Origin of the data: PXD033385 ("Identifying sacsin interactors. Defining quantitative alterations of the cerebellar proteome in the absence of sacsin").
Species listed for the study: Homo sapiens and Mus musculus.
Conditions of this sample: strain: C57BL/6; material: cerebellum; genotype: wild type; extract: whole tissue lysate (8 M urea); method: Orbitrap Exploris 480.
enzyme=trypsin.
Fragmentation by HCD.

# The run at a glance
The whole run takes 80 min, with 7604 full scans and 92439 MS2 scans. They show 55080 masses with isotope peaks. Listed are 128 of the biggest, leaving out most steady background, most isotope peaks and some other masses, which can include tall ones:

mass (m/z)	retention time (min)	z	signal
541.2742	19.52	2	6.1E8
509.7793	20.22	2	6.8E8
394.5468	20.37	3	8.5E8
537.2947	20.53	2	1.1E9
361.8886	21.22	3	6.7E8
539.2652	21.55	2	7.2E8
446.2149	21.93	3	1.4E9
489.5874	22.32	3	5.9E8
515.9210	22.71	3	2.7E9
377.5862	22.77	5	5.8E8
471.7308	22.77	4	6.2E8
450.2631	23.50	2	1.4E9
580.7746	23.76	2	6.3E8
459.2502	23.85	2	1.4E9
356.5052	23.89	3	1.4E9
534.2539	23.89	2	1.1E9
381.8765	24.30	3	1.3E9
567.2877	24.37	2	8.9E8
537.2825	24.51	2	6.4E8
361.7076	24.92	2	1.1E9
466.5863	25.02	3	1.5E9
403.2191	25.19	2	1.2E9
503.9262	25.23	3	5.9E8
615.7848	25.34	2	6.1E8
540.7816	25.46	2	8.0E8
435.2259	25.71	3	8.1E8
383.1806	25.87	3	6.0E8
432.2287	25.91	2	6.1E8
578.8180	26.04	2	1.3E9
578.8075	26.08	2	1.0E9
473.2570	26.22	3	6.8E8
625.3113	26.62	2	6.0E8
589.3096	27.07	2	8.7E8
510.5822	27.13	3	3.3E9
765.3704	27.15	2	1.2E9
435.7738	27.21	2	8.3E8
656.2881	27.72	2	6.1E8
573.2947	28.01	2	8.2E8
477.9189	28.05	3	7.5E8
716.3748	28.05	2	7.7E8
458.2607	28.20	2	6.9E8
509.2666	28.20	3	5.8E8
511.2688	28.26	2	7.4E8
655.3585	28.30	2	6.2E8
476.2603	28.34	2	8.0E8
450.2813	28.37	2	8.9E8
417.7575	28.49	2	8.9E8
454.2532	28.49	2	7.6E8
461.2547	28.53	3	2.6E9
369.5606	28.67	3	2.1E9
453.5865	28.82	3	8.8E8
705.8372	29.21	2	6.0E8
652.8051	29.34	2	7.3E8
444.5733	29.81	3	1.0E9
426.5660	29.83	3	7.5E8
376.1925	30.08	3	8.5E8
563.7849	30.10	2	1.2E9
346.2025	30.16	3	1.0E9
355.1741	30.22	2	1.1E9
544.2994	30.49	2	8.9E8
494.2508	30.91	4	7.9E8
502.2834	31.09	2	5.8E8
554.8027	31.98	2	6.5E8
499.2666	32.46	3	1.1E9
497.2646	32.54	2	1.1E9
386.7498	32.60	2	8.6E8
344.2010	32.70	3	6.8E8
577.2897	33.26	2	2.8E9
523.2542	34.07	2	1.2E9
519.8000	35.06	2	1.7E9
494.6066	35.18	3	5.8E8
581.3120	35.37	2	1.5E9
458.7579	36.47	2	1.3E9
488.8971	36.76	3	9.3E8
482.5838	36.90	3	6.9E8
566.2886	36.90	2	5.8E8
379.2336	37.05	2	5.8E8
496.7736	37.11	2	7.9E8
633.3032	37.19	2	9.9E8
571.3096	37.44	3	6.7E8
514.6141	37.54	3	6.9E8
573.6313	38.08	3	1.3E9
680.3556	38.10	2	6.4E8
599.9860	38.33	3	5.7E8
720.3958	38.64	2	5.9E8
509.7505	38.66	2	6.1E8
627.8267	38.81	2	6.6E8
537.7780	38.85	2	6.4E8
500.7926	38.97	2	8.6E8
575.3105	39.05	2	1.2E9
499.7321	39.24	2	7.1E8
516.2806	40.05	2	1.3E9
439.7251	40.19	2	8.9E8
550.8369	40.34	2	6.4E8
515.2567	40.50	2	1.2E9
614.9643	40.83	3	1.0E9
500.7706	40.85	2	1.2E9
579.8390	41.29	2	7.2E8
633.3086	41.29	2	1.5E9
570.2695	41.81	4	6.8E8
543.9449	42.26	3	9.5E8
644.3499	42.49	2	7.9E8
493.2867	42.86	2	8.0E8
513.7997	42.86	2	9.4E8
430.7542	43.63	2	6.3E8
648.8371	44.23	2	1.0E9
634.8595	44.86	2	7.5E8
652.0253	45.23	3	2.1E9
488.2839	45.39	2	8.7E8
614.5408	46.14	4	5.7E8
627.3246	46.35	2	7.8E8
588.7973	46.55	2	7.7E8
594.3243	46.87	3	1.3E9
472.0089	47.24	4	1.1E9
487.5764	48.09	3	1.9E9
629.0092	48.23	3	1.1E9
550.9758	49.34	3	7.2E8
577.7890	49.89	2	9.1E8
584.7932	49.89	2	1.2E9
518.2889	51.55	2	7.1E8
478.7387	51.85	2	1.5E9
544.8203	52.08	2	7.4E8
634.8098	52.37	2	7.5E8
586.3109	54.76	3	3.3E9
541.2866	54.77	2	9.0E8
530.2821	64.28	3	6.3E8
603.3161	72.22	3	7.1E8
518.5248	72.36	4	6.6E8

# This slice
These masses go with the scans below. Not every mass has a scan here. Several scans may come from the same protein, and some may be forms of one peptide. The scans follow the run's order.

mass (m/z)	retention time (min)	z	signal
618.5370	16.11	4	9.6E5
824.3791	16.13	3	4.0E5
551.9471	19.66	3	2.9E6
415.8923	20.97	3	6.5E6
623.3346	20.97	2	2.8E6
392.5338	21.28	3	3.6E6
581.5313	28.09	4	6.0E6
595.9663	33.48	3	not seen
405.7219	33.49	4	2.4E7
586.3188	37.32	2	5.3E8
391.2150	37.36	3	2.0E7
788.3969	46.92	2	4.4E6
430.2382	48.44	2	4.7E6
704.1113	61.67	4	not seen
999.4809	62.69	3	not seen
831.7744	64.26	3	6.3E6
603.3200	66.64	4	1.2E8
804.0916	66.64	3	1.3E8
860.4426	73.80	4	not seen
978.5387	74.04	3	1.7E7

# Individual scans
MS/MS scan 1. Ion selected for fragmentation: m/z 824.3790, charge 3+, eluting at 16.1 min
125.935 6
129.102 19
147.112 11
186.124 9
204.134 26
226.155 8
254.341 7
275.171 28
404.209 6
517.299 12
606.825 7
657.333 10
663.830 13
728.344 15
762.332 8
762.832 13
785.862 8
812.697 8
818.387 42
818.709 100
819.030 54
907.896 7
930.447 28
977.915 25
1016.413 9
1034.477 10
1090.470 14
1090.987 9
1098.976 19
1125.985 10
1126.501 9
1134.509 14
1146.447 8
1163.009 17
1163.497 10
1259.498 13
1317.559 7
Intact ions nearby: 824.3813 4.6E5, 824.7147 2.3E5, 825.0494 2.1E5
Interpreted peaks: y1-H2O (129.10); y1 (147.11); y2-H2O (186.12); y2 (204.13); internal-PK (226.16); y3 (275.17); y4 (404.21); y5 (517.30); y12^2+ (606.83); b5 (657.33); y13^2+ (663.83); y14^2+ (728.34); b13-H2O^2+ (762.33); b13-NH3^2+ (762.83); y15^2+ (785.86); parent-H2O^3+ (818.39); parent-NH3^3+ (818.71); y17^2+ (907.90); y9 (930.45); b17^2+ (977.92); b8 (1016.41); b18^2+ (1034.48); b19-NH3^2+ (1090.47); b19^2+ (1098.98); b20-NH3^2+ (1125.99); b20^2+ (1134.51); b21^2+ (1163.01); y21-NH3^2+ (1163.50); b10 (1259.50)
First choice: QERKDEDDENGPKPNSDLEAGK [0.99]

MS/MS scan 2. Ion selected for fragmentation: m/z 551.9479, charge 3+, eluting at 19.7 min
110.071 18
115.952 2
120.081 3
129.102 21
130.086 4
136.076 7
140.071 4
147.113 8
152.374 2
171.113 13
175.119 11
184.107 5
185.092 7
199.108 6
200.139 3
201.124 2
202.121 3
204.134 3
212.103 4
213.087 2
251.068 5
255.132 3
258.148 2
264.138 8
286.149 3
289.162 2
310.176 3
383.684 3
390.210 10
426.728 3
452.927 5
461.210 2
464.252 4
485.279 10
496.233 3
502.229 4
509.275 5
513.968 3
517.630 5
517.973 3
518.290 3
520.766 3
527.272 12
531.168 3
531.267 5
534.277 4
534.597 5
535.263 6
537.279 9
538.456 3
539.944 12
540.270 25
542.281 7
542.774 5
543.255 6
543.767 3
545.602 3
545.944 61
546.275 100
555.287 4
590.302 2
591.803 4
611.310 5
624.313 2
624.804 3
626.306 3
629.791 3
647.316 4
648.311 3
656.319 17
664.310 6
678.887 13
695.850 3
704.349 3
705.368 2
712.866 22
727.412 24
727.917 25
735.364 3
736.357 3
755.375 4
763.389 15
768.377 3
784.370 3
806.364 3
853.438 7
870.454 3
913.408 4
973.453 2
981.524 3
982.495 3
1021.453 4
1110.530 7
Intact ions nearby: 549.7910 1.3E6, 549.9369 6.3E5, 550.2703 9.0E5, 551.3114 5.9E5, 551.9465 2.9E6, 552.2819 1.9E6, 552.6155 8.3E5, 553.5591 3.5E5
Interpreted peaks: Imm-H (110.07); y1 (175.12); a2 (202.12); b2-H2O (212.10); b2-NH3 (213.09); y4-H2O^2+ (255.13); y4^2+ (264.14); internal-ER (286.15); y2 (289.16); y6-H2O^2+ (383.68); y3 (390.21); y4 (527.27); parent-H2O^3+ (545.94); parent-NH3^3+ (546.28); b9-H2O^2+ (555.29); y9^2+ (591.80); b5-NH3 (611.31); y10-H2O^2+ (647.32); y11-NH3^2+ (704.35); y11^2+ (712.87); y12^2+ (763.39); y6 (784.37); b7-NH3 (853.44); y7 (913.41)
First choice: QTIERLEQEHTNR [0.99]

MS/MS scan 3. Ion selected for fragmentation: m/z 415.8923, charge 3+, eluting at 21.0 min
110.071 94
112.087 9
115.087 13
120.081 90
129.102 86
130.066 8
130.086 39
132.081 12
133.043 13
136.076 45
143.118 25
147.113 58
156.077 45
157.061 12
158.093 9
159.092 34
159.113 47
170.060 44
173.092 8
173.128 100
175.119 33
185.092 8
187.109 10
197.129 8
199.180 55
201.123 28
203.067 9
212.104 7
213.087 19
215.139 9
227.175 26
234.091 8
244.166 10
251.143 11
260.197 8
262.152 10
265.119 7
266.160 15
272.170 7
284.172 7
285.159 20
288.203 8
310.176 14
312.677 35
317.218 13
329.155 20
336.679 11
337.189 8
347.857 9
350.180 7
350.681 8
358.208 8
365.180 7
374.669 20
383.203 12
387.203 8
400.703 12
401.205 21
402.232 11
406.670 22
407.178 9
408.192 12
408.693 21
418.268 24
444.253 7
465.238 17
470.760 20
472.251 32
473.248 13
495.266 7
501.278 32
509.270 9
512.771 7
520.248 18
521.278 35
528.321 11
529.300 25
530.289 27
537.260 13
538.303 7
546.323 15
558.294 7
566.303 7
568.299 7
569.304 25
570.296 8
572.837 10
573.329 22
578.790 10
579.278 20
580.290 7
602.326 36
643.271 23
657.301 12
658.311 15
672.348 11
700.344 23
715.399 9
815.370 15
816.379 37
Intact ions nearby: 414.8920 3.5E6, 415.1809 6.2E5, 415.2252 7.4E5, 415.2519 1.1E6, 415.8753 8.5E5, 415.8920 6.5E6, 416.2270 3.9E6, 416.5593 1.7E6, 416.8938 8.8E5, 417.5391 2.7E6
Interpreted peaks: Imm-R-NH3 (112.09); y1-H2O (129.10); y1-NH3 (130.09); y1 (147.11); y3^2+ (159.11); b2 (187.11); y4-NH3^2+ (201.12); y2 (260.20); b5^2+ (285.16); y3 (317.22); b6^2+ (350.68); internal-REP (383.20); y4 (418.27); a4 (444.25); b8^2+ (465.24); b4 (472.25); y9-H2O^2+ (521.28); y5-H2O (528.32); y5-NH3 (529.30); y9^2+ (530.29); y5 (546.32); b5 (569.30); a6 (672.35); b6 (700.34)
First choice: SVREPMQTGIK [0.99]

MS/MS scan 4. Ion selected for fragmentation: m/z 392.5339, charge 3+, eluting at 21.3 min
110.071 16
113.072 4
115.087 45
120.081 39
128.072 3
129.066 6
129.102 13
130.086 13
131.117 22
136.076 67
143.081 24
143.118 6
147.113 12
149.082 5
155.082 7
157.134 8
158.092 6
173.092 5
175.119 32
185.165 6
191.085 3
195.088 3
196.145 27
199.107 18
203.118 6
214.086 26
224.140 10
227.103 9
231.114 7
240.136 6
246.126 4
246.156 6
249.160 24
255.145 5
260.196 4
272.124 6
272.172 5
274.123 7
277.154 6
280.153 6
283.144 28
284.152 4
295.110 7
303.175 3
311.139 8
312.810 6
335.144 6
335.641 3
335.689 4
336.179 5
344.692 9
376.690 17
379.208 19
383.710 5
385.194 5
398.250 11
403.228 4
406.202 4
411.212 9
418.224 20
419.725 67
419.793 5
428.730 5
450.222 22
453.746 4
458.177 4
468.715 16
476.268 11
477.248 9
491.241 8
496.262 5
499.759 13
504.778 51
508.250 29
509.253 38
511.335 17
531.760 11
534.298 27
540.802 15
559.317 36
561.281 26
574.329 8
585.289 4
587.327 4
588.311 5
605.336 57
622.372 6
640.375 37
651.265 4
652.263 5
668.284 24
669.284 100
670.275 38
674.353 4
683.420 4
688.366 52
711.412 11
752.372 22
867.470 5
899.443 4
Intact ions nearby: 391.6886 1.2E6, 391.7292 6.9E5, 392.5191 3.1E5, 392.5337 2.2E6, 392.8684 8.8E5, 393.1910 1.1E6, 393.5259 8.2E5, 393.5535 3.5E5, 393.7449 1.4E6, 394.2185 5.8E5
Interpreted peaks: Imm-F (120.08); y1-H2O (129.10); y1-NH3 (130.09); Imm-Y (136.08); y1 (147.11); a2 (249.16); b2 (277.15); y6^2+ (303.18); y7-CH4SO^2+ (344.69); y7^2+ (376.69); y8-CH4SO^2+ (418.22); y8^2+ (450.22); internal-YFM(+15.99) (458.18); y9-CH4SO^2+ (499.76); y9^2+ (531.76); y5 (534.30); y6-H2O (587.33); y6-NH3 (588.31); y6 (605.34); y7 (752.37); y8 (899.44)
First choice: IYFM(+15.99)AGSSRK [0.99]

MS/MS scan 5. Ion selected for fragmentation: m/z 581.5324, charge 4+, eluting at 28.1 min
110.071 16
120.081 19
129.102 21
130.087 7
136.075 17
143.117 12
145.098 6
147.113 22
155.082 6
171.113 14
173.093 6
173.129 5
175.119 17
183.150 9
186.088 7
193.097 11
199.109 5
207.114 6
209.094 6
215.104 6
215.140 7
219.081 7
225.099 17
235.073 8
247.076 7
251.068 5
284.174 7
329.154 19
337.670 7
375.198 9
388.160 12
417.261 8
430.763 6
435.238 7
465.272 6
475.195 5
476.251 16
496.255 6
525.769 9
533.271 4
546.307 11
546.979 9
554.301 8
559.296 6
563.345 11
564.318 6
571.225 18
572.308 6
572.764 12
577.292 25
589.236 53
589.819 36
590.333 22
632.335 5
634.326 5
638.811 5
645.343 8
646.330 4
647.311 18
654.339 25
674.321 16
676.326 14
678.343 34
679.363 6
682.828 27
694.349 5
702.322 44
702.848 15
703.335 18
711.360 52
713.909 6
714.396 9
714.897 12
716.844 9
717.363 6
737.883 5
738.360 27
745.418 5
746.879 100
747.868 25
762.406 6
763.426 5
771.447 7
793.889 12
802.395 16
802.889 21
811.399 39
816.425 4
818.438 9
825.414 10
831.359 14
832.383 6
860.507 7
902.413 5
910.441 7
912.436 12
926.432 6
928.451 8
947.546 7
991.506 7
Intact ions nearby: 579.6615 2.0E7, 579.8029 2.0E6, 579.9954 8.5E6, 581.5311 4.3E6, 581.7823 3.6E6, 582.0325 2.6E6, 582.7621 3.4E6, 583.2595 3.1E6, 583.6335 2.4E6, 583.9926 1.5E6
Interpreted peaks: Imm-H (110.07); Imm-F (120.08); y1-H2O (129.10); y1-NH3 (130.09); Imm-Y (136.08); y1 (147.11); internal-AN (186.09); b2 (225.10); b3 (388.16); y6^2+ (417.26); b4 (475.20); y8^2+ (546.31); b5-H2O (571.23); b5 (589.24); y9^2+ (589.82); y10^2+ (654.34); a6 (674.32); b6 (702.32); y11-NH3^2+ (702.85); y11^2+ (711.36); y12-NH3^2+ (738.36); y12^2+ (746.88); y13-H2O^2+ (802.40); y13-NH3^2+ (802.89); y13^2+ (811.40); b7 (831.36)
First choice: SHYSNIEANESEEVRQFRK [0.99]

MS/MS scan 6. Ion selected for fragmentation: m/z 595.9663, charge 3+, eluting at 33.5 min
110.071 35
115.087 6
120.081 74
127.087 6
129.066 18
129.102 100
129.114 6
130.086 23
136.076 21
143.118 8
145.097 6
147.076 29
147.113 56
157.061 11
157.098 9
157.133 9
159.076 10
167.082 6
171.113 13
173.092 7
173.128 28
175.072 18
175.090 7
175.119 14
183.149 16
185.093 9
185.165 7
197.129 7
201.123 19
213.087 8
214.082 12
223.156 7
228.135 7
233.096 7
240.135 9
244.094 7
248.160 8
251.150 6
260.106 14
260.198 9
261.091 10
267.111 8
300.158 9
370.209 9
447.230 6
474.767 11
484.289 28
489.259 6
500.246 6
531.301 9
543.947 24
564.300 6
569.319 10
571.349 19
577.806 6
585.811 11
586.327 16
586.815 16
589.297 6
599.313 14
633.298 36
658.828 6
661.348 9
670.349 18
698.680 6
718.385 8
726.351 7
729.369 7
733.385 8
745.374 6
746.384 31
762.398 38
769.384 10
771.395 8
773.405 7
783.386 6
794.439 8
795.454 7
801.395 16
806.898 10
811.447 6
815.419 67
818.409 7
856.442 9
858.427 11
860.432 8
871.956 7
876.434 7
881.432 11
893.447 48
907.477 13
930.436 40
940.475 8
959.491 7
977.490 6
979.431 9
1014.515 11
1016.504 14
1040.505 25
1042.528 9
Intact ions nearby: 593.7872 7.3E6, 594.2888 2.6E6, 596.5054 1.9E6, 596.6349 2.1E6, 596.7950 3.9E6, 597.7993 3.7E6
Interpreted peaks: Imm-F (120.08); y1-H2O (129.10); y1-NH3 (130.09); y1 (147.11); b8^2+ (447.23); b6 (633.30); y5 (661.35); a7 (718.39); y6-NH3 (745.37); b7 (746.38); y6 (762.40); b8 (893.45); y8 (1040.51)
First choice: KFGGQDIFMTEEQKK [0.90]

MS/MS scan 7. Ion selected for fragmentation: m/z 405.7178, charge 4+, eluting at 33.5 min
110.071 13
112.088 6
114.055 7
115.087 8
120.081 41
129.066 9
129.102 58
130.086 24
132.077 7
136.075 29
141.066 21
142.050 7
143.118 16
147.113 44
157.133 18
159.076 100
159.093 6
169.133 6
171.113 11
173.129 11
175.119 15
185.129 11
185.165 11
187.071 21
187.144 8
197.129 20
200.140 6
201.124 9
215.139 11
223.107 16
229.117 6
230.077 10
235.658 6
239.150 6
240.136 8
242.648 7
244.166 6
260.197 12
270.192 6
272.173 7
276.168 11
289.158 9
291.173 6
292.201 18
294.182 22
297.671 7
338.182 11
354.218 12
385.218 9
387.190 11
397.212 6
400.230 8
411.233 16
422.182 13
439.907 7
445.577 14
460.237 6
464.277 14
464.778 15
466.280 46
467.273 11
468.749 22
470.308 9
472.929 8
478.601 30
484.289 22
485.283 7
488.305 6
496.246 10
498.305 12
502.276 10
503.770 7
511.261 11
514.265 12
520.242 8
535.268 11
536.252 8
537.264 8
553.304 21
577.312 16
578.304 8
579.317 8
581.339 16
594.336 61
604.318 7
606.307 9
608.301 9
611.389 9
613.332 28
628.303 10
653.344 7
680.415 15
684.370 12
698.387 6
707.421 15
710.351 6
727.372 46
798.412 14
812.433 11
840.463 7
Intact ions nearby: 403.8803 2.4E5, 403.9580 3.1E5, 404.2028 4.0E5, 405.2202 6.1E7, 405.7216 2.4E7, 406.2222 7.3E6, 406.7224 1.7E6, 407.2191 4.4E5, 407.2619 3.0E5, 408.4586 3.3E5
Interpreted peaks: Imm-R-NH3 (112.09); y1-H2O (129.10); y1-NH3 (130.09); Imm-Y (136.08); y1 (147.11); a2 (159.08); b2 (187.07); y4-NH3^2+ (289.16); y4^2+ (297.67); y5^2+ (354.22); internal-VRE (385.22); y6^2+ (411.23); y10^3+ (445.58); y7-NH3^2+ (460.24); y3 (466.28); y7^2+ (468.75); y11^3+ (478.60); internal-VREL (498.31); y12^3+ (502.28); internal-RELD (514.27); y4-NH3 (577.31); y4 (594.34); b6 (684.37); y5 (707.42)
First choice: DAVRELDNLQYRK [0.99]

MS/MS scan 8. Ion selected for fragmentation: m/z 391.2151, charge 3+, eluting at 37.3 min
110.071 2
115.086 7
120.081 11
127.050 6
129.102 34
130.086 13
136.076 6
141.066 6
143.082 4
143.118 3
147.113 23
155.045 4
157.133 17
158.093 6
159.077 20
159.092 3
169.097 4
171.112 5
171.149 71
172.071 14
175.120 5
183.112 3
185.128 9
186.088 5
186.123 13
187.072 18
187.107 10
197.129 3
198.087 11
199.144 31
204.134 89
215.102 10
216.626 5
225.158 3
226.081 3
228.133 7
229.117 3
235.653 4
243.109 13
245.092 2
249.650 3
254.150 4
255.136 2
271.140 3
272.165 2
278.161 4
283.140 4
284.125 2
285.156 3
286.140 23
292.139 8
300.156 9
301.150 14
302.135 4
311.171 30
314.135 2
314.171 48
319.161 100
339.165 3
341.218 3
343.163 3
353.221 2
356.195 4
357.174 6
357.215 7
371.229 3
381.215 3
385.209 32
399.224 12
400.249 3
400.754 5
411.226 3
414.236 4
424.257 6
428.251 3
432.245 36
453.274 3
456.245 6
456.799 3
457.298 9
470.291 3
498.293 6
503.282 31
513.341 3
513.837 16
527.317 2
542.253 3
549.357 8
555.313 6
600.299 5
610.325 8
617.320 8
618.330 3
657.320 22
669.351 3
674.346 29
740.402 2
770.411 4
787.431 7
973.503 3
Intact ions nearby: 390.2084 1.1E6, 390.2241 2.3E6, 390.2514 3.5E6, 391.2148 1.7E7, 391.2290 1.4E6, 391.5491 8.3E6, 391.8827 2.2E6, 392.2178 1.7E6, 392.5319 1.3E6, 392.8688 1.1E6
Interpreted peaks: y1-H2O (129.10); y1-NH3 (130.09); internal-LG-CO (143.12); y1 (147.11); internal-AL-CO (157.13); internal-NA-CO (158.09); internal-DA-CO (159.08); internal-LG (171.11); a2 (171.15); internal-GN (172.07); internal-AL (185.13); internal-NA (186.09); y2-H2O (186.12); internal-DA (187.07); y2-NH3 (187.11); b2 (199.14); y2 (204.13); internal-VD (215.10); y4^2+ (216.63); internal-ID (229.12); internal-GNA (243.11); internal-LGN (285.16); internal-VDA (286.14); internal-DAL (300.16); y3-H2O (301.15); y3-NH3 (302.14); b3 (314.17); y3 (319.16); internal-ALGN (356.20); internal-DALG (357.17); a4 (357.22); b4 (385.21); internal-VDAL (399.22); y4-H2O (414.24); y4 (432.25); b5 (498.29); y5 (503.28); a6 (527.32); b6 (555.31); y6-NH3 (600.30); y6 (617.32); y7-NH3 (657.32); b7 (669.35); y7 (674.35); y8-NH3 (770.41); y8 (787.43); y10 (973.50)
First choice: VVDALGNAIDGK [0.99]

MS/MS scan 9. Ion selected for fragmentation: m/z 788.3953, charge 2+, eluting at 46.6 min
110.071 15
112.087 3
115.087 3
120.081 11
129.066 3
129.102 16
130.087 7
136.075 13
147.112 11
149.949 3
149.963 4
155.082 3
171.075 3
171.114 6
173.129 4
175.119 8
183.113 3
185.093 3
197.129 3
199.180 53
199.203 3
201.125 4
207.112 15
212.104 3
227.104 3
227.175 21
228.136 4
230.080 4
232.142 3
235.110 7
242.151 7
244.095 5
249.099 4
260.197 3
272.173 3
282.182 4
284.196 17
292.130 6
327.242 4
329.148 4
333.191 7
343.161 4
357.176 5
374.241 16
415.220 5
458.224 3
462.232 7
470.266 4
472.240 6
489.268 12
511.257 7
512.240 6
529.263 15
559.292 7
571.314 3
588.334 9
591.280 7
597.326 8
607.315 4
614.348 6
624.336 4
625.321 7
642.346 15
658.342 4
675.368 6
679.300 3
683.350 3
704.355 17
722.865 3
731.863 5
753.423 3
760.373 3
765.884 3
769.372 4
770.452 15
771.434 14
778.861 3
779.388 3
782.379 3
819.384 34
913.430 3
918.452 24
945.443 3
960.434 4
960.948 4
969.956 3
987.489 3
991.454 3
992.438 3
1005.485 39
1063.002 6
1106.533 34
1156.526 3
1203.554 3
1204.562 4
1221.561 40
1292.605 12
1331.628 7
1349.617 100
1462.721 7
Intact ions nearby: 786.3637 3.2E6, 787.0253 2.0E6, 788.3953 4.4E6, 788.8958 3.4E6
Interpreted peaks: Imm-R-NH3 (112.09); internal-GA (129.07); internal-LG (171.11); y1 (175.12); a2 (199.18); b2 (227.18); y2 (232.14); internal-LGA (242.15); internal-GAD (244.10); b3 (284.20); y3 (333.19); internal-LGAD (357.18); internal-SVDL (415.22); y4 (462.23); b5 (470.27); b6 (571.31); y5 (591.28); b7 (658.34); y6 (704.36); y14^2+ (731.86); parent-H2O^2+ (779.39); y7 (819.38); y8 (918.45); y9-H2O (987.49); y9 (1005.49); y10 (1106.53); y11-H2O (1203.55); y11-H2O iso1 (1204.56); y11 (1221.56); y12 (1292.61); y13-H2O (1331.63); y13 (1349.62); y14 (1462.72)
First choice: ILGADTSVDLEETGR [0.99]

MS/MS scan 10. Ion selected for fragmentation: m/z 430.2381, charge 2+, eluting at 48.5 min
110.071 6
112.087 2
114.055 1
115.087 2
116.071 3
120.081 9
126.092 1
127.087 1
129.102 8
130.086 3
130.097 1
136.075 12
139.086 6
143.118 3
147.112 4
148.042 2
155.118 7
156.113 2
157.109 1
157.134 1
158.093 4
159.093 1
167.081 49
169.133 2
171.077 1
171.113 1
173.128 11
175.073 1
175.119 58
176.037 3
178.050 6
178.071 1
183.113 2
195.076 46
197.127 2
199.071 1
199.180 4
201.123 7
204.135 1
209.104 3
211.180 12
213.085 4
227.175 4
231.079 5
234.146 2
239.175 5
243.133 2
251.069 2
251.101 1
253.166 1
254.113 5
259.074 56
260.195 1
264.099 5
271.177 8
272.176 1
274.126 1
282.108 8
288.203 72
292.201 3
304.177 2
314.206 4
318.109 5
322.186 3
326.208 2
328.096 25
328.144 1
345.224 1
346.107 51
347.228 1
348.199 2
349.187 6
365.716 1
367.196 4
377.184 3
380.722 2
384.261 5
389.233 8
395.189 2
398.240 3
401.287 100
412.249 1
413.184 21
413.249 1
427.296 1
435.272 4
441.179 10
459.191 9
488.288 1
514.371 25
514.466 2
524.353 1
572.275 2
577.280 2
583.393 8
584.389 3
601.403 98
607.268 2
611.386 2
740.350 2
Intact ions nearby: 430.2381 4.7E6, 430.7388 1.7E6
Interpreted peaks: Imm-R-NH3 (112.09); y1-H2O (157.11); y1-NH3 (158.09); internal-SL-CO (173.13); y1 (175.12); internal-SL-H2O (183.11); b2-CH4SO (195.08); internal-LL-CO (199.18); internal-SL (201.12); internal-LL (227.18); a2 (231.08); b2 (259.07); y2-NH3 (271.18); b3-CH4SO (282.11); y2 (288.20); y5-H2O^2+ (292.20); internal-SLL (314.21); a3 (318.11); b3-H2O (328.10); b3 (346.11); y6-H2O^2+ (365.72); y3-NH3 (384.26); b4-CH4SO (395.19); parent-CH4SO^2+ (398.24); y3 (401.29); b4-H2O (441.18); b4 (459.19); y4 (514.37); b5 (572.28); y5-H2O (583.39); y5 (601.40)
First choice: (-17.03)-QM(+15.99)SLLLR [0.99]

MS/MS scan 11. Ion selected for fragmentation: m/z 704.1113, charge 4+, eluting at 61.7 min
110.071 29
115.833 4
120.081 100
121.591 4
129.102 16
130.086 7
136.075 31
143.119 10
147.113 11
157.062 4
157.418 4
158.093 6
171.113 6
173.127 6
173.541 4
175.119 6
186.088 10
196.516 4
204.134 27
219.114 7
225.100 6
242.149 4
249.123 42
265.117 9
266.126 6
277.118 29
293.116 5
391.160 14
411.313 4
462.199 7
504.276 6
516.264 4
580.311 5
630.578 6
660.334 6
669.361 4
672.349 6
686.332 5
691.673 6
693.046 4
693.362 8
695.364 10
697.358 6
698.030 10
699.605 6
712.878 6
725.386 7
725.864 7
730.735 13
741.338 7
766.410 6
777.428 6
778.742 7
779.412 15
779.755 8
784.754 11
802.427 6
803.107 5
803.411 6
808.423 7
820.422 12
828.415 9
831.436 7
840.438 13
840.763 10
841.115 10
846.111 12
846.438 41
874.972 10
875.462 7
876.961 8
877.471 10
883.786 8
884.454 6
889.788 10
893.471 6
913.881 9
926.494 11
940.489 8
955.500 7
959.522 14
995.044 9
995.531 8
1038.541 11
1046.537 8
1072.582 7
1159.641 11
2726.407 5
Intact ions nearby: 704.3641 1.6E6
Interpreted peaks: Imm-H (110.07); Imm-F (120.08); y1-H2O (129.10); y1-NH3 (130.09); internal-LG-CO (143.12); y1 (147.11); internal-NA-CO (158.09); internal-LG (171.11); internal-NA (186.09); y2 (204.13); a2 (249.12); b2 (277.12); b3 (391.16); b4 (462.20); y11^2+ (580.31); b12-H2O^2+ (686.33); y19^3+ (698.03); parent-H2O^4+ (699.61); y13^2+ (712.88); y21^3+ (784.75); b21^3+ (803.41); y22^3+ (808.42); y15^2+ (820.42); y8-H2O (828.42); y8 (846.44); y16^2+ (876.96); b24^3+ (889.79); y17^2+ (926.49); y9 (959.52); y19^2+ (1046.54); y11 (1159.64)
First choice: FENAFLSH(+15.99)VISQHQSLLGNIRSDGK [0.65]

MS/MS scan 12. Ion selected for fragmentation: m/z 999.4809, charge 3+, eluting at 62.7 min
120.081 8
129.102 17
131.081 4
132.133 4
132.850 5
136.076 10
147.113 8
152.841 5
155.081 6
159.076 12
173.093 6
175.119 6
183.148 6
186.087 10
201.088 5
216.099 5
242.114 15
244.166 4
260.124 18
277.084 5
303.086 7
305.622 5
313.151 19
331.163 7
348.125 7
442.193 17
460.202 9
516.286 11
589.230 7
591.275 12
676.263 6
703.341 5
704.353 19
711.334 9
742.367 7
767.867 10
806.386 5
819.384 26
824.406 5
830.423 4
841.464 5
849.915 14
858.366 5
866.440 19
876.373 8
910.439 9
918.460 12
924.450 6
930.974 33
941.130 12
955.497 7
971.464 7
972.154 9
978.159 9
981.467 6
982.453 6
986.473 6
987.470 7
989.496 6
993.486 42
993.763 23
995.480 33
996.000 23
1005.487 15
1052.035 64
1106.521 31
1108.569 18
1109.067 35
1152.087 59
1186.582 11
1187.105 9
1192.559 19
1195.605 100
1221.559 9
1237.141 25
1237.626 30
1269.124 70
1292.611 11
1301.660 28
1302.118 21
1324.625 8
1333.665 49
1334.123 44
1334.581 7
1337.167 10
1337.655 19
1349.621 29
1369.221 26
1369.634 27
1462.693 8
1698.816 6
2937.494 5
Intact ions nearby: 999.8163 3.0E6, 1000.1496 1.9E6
Compared with scan 9, the neutral mass is about 1420.64 Da heavier. Shared peaks include that scan's y7, y8, y9, y10, y11, y12, y13 and y14.
Interpreted peaks: a2 (131.08); internal-TA-H2O (155.08); b2 (159.08); internal-TA (173.09); y1 (175.12); internal-AE (201.09); b3-H2O (242.11); b3 (260.12); internal-EM(+15.99) (277.08); b4-H2O (313.15); b4 (331.16); internal-AEM(+15.99) (348.13); b5-H2O (442.19); b5 (460.20); b6-H2O (589.23); y5 (591.28); b7-H2O (676.26); y6 (704.35); b13^2+ (711.33); b14^2+ (767.87); y7 (819.38); b15^2+ (824.41); y16^2+ (866.44); b9-H2O (876.37); y8 (918.46); y17^2+ (930.97); y18-H2O^2+ (986.47); y9-H2O (987.47); parent-H2O^3+ (993.49); y18^2+ (995.48); y9 (1005.49); y19^2+ (1052.04); y10 (1106.52); y20^2+ (1108.57); y20^2+ iso1 (1109.07); y21^2+ (1152.09); y22-H2O^2+ (1186.58); y22-NH3^2+ (1187.11); y22^2+ (1195.61); y11 (1221.56); y23^2+ (1269.12); y12 (1292.61); y24-H2O^2+ (1324.63); y24^2+ (1333.67); y13 (1349.62); y14 (1462.69)
First choice: TGTAEM(+15.99)SSILEERILGADTSVDLEETGR [0.99]

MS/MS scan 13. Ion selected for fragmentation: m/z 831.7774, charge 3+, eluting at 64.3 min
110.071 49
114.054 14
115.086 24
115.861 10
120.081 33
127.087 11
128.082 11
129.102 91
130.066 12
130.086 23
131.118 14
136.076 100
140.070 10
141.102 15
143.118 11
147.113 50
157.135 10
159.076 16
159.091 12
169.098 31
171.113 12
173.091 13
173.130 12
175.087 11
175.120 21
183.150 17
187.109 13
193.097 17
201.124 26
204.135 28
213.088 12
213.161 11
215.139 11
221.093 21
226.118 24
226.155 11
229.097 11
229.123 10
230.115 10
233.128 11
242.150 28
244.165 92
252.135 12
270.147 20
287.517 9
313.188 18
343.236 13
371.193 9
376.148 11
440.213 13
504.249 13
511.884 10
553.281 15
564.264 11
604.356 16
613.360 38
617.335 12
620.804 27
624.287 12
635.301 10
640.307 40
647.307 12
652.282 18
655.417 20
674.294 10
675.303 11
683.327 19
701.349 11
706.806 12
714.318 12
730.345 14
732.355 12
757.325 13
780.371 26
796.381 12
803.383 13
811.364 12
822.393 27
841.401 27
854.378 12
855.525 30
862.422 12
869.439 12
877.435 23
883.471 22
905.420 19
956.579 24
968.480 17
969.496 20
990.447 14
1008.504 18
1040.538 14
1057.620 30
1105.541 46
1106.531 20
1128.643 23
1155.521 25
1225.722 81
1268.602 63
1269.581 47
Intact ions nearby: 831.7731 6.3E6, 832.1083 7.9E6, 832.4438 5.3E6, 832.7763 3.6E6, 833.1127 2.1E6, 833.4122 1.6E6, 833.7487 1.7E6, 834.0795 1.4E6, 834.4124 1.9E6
Interpreted peaks: y1-H2O (129.10); y1-NH3 (130.09); Imm-Y (136.08); y1 (147.11); a2 (183.15); y2-H2O (226.16); y2 (244.17); internal-PAT-H2O (252.14); internal-PAT (270.15); internal-VNV (313.19); y3 (343.24); internal-PATT (371.19); internal-PDY (376.15); internal-PDYK (504.25); b9^2+ (553.28); y12-H2O^2+ (604.36); y12^2+ (613.36); b5 (617.34); internal-PYPMY (652.28); y6 (655.42); b11^2+ (683.33); y8 (855.53); b7 (877.44); y9 (956.58); b17^2+ (969.50); y10 (1057.62); b9 (1105.54); y11 (1128.64); y12 (1225.72); b10 (1268.60)
First choice: LPDYKPYPMYPATTSLVNVVPK [0.99]

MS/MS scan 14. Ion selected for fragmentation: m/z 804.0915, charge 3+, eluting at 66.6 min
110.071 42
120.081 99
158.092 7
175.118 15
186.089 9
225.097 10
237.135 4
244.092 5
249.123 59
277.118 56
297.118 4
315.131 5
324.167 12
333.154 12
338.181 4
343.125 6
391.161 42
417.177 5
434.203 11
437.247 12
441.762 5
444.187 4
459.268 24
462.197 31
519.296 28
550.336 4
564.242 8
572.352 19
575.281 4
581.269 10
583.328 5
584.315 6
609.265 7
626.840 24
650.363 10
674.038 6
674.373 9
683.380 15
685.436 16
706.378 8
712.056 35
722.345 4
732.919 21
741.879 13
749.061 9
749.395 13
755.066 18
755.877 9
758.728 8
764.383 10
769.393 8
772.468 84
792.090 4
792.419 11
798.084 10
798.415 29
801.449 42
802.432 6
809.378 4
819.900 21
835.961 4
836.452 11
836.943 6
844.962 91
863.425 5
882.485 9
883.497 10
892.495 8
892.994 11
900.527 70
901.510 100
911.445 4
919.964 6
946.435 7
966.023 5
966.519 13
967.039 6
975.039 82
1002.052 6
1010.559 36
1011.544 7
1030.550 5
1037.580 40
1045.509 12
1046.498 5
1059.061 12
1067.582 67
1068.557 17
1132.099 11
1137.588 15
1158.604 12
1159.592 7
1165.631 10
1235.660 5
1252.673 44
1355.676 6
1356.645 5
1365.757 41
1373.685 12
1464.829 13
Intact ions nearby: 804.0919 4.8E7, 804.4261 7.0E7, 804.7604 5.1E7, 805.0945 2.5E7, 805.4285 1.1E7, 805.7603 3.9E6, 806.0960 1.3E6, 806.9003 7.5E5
Interpreted peaks: Imm-H (110.07); Imm-F (120.08); y1-NH3 (158.09); y1 (175.12); internal-NA (186.09); internal-SH (225.10); internal-HV (237.14); internal-EN (244.09); a2 (249.12); b2 (277.12); internal-ENA-H2O (297.12); internal-ENA (315.13); internal-SHV (324.17); internal-NAF (333.15); internal-LSH (338.18); b3 (391.16); a4 (434.20); internal-LSHV (437.25); y8-H2O^2+ (441.76); b4-H2O (444.19); y4 (459.27); b4 (462.20); y9^2+ (519.30); y5 (572.35); a5 (581.27); y10^2+ (583.33); b5 (609.27); y11^2+ (626.84); y18^3+ (674.04); y12-H2O^2+ (674.37); y12^2+ (683.38); y6 (685.44); y19^3+ (712.06); b6 (722.35); y13^2+ (732.92); y20^3+ (755.07); b13^2+ (755.88); y7 (772.47); parent-H2O^3+ (798.08); parent-NH3^3+ (798.42); y14^2+ (801.45); b7 (809.38); b14^2+ (819.90); y15-H2O^2+ (835.96); y15-NH3^2+ (836.45); y15^2+ (844.96); b15^2+ (863.43); y8-NH3 (883.50); y16-H2O^2+ (892.50); y16-NH3^2+ (892.99); y8 (900.53); y16^2+ (901.51); b16-NH3^2+ (911.45); b16^2+ (919.96); b8 (946.44); y17-H2O^2+ (966.02); y17-NH3^2+ (966.52); y17^2+ (975.04); y18-NH3^2+ (1002.05); y18^2+ (1010.56); y9 (1037.58); b9 (1045.51); y19-NH3^2+ (1059.06); y19^2+ (1067.58); y20^2+ (1132.10); b10 (1158.60); y10 (1165.63); y11-NH3 (1235.66); y11 (1252.67); b12-H2O (1355.68); b12-NH3 (1356.65); y12 (1365.76); b12 (1373.69); y13 (1464.83)
First choice: FENAFLSHVISQHQSLLGNIR [0.99]

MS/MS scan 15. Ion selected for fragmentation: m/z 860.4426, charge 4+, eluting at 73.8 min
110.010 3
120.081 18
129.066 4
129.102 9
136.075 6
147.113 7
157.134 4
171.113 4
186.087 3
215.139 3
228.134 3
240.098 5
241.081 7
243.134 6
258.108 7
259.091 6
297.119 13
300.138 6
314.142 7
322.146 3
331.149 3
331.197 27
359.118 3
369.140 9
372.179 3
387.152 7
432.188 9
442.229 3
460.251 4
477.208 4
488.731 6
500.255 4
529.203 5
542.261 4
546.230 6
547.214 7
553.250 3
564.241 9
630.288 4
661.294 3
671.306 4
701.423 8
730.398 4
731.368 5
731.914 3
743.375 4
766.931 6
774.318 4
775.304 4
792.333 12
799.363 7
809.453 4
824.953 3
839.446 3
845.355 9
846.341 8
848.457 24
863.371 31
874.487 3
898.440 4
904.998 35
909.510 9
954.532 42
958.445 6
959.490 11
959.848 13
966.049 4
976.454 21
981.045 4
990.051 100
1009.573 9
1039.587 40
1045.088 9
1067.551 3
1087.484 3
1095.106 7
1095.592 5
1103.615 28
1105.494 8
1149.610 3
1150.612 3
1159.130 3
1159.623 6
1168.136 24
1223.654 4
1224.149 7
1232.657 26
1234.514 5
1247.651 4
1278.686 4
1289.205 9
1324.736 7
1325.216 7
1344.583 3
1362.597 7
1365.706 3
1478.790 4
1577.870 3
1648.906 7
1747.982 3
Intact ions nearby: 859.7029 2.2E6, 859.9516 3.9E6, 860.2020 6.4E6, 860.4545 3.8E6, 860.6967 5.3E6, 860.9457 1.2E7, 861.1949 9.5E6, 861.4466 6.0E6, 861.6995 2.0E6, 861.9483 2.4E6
Interpreted peaks: internal-AG (129.07); y1-H2O (129.10); Imm-Y (136.08); y1 (147.11); internal-VA (171.11); internal-GQ (186.09); internal-IE-CO (215.14); internal-QV (228.13); internal-EQ-H2O (240.10); internal-EE-H2O (241.08); internal-IE (243.13); internal-EQ (258.11); internal-EE (259.09); b3 (297.12); y3 (331.20); internal-EEQ-H2O (369.14); internal-IEE (372.18); internal-EEQ (387.15); y4-H2O (442.23); b5-H2O (529.20); b5 (547.21); y6 (701.42); y14^2+ (766.93); y15-H2O^2+ (839.45); y15^2+ (848.46); y16^2+ (905.00); y17^2+ (954.53); y18-H2O^2+ (981.05); y18^2+ (990.05); y19^2+ (1039.59); y20-NH3^2+ (1095.11); y20^2+ (1103.62); y10 (1149.61); y10 iso1 (1150.61); y21-H2O^2+ (1159.13); y21-NH3^2+ (1159.62); y21^2+ (1168.14); y22-H2O^2+ (1223.65); y22-NH3^2+ (1224.15); y22^2+ (1232.66); y23^2+ (1289.21)
First choice: (-17.03)-QGQYSPM(+15.99)AIEEQVAVIYAGVRGYLDKLEPSK [0.90]

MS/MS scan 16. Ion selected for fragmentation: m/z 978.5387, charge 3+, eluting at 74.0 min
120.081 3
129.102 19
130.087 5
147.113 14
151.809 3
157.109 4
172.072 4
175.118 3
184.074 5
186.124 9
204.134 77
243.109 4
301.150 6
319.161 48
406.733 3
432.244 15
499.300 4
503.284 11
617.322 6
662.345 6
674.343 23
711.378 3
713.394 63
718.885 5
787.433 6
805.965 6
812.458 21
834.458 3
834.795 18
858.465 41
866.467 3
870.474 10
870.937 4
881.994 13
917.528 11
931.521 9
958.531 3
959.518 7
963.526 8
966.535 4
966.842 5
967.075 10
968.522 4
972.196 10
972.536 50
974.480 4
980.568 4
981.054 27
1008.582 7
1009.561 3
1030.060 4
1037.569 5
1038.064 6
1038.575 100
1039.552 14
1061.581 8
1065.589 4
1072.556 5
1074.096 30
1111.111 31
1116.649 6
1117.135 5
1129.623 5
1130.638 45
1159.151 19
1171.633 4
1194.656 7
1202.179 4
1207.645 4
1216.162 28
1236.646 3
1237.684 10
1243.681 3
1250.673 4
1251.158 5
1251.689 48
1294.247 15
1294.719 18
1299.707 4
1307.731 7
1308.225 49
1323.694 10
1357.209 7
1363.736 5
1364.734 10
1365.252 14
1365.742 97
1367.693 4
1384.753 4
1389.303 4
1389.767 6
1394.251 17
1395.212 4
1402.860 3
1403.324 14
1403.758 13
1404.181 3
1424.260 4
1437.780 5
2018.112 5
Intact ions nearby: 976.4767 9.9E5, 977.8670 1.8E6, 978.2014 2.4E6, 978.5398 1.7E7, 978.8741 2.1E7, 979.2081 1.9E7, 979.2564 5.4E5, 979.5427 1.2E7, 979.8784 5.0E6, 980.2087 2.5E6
Relative to scan 8, the neutral mass is about 1761.97 Da heavier. The peaks in common include scan 8's y1, y2, y3, y4, y5, y6, y7 and y8.
Interpreted peaks: y1-H2O (129.10); y1-NH3 (130.09); y1 (147.11); internal-GN (172.07); y2-H2O (186.12); y2 (204.13); internal-GNA (243.11); y3-H2O (301.15); y3 (319.16); b8^2+ (406.73); y4 (432.24); b5 (499.30); y5 (503.28); y6 (617.32); b13^2+ (662.35); y7 (674.34); b7 (713.39); b14^2+ (718.89); y8 (787.43); y16^2+ (805.97); b8 (812.46); y9 (858.47); y17^2+ (870.47); b17^2+ (881.99); b18^2+ (931.52); y19^2+ (963.53); parent-H2O^3+ (972.54); b19^2+ (981.05); b10 (1008.58); b20-NH3^2+ (1030.06); b20^2+ (1038.58); y21^2+ (1061.58); b11 (1065.59); y11 (1072.56); b21^2+ (1074.10); y22^2+ (1111.11); b22^2+ (1130.64); b23^2+ (1159.15); y12 (1171.63); b12 (1194.66); b24-NH3^2+ (1207.65); b24^2+ (1216.16); b25^2+ (1251.69); b26-NH3^2+ (1299.71); b26^2+ (1308.23); b13 (1323.69); b27-NH3^2+ (1357.21); b27^2+ (1365.74); y14 (1384.75); b28^2+ (1394.25)
First choice: RTGAIVDVPVGEELLGRVVDALGNAIDGK [0.99]

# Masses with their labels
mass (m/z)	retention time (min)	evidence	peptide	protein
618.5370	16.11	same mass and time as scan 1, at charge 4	QERKDEDDENGPKPNSDLEAGK	Scn2a
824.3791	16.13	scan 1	QERKDEDDENGPKPNSDLEAGK	Scn2a
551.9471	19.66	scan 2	QTIERLEQEHTNR	Slk
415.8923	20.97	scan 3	SVREPMQTGIK	Atp5f1a
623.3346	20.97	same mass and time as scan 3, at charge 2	SVREPMQTGIK	Atp5f1a
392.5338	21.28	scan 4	IYFM(+15.99)AGSSRK	Hsp90b1
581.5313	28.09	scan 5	SHYSNIEANESEEVRQFRK	Capns1
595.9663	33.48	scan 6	KFGGQDIFMTEEQKK	Scn2a (or a close relative)
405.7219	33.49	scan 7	DAVRELDNLQYRK	Taok1 (or a close relative)
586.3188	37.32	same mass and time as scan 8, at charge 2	VVDALGNAIDGK	Atp5f1a
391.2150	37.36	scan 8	VVDALGNAIDGK	Atp5f1a
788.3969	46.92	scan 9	ILGADTSVDLEETGR	Atp5f1a
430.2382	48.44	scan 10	(-17.03)-QM(+15.99)SLLLR	Atp5f1a
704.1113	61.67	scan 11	FENAFLSH(+15.99)VISQHQSLLGNIRSDGK (uncertain)	Atp5f1a, if the peptide is right
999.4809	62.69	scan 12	TGTAEM(+15.99)SSILEERILGADTSVDLEETGR	Atp5f1a
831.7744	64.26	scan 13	LPDYKPYPMYPATTSLVNVVPK	Cdk5
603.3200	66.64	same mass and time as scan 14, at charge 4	FENAFLSHVISQHQSLLGNIR	Atp5f1a
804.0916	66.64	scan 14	FENAFLSHVISQHQSLLGNIR	Atp5f1a
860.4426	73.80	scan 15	(-17.03)-QGQYSPM(+15.99)AIEEQVAVIYAGVRGYLDKLEPSK	Atp5f1a
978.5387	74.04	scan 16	RTGAIVDVPVGEELLGRVVDALGNAIDGK	Atp5f1a

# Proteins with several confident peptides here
- Scans 1 and 6: 2 peptides of Sodium channel protein type 2 subunit alpha (Scn2a, B1AWN6). These scans cover residues 39-60 and 1483-1497 of its 2006 residues. 1 of the peptides could also come from a close relative.
- Scans 3, 8, 9, 10, 12, 14, 15 and 16: 8 peptides of ATP synthase F(1) complex subunit alpha, mitochondrial (Atp5f1a, Q03265). These scans cover residues 46-73, 133-161, 184-194, 323-329, 473-503 and 507-527 of its 553 residues. Scan 11 may belong here too.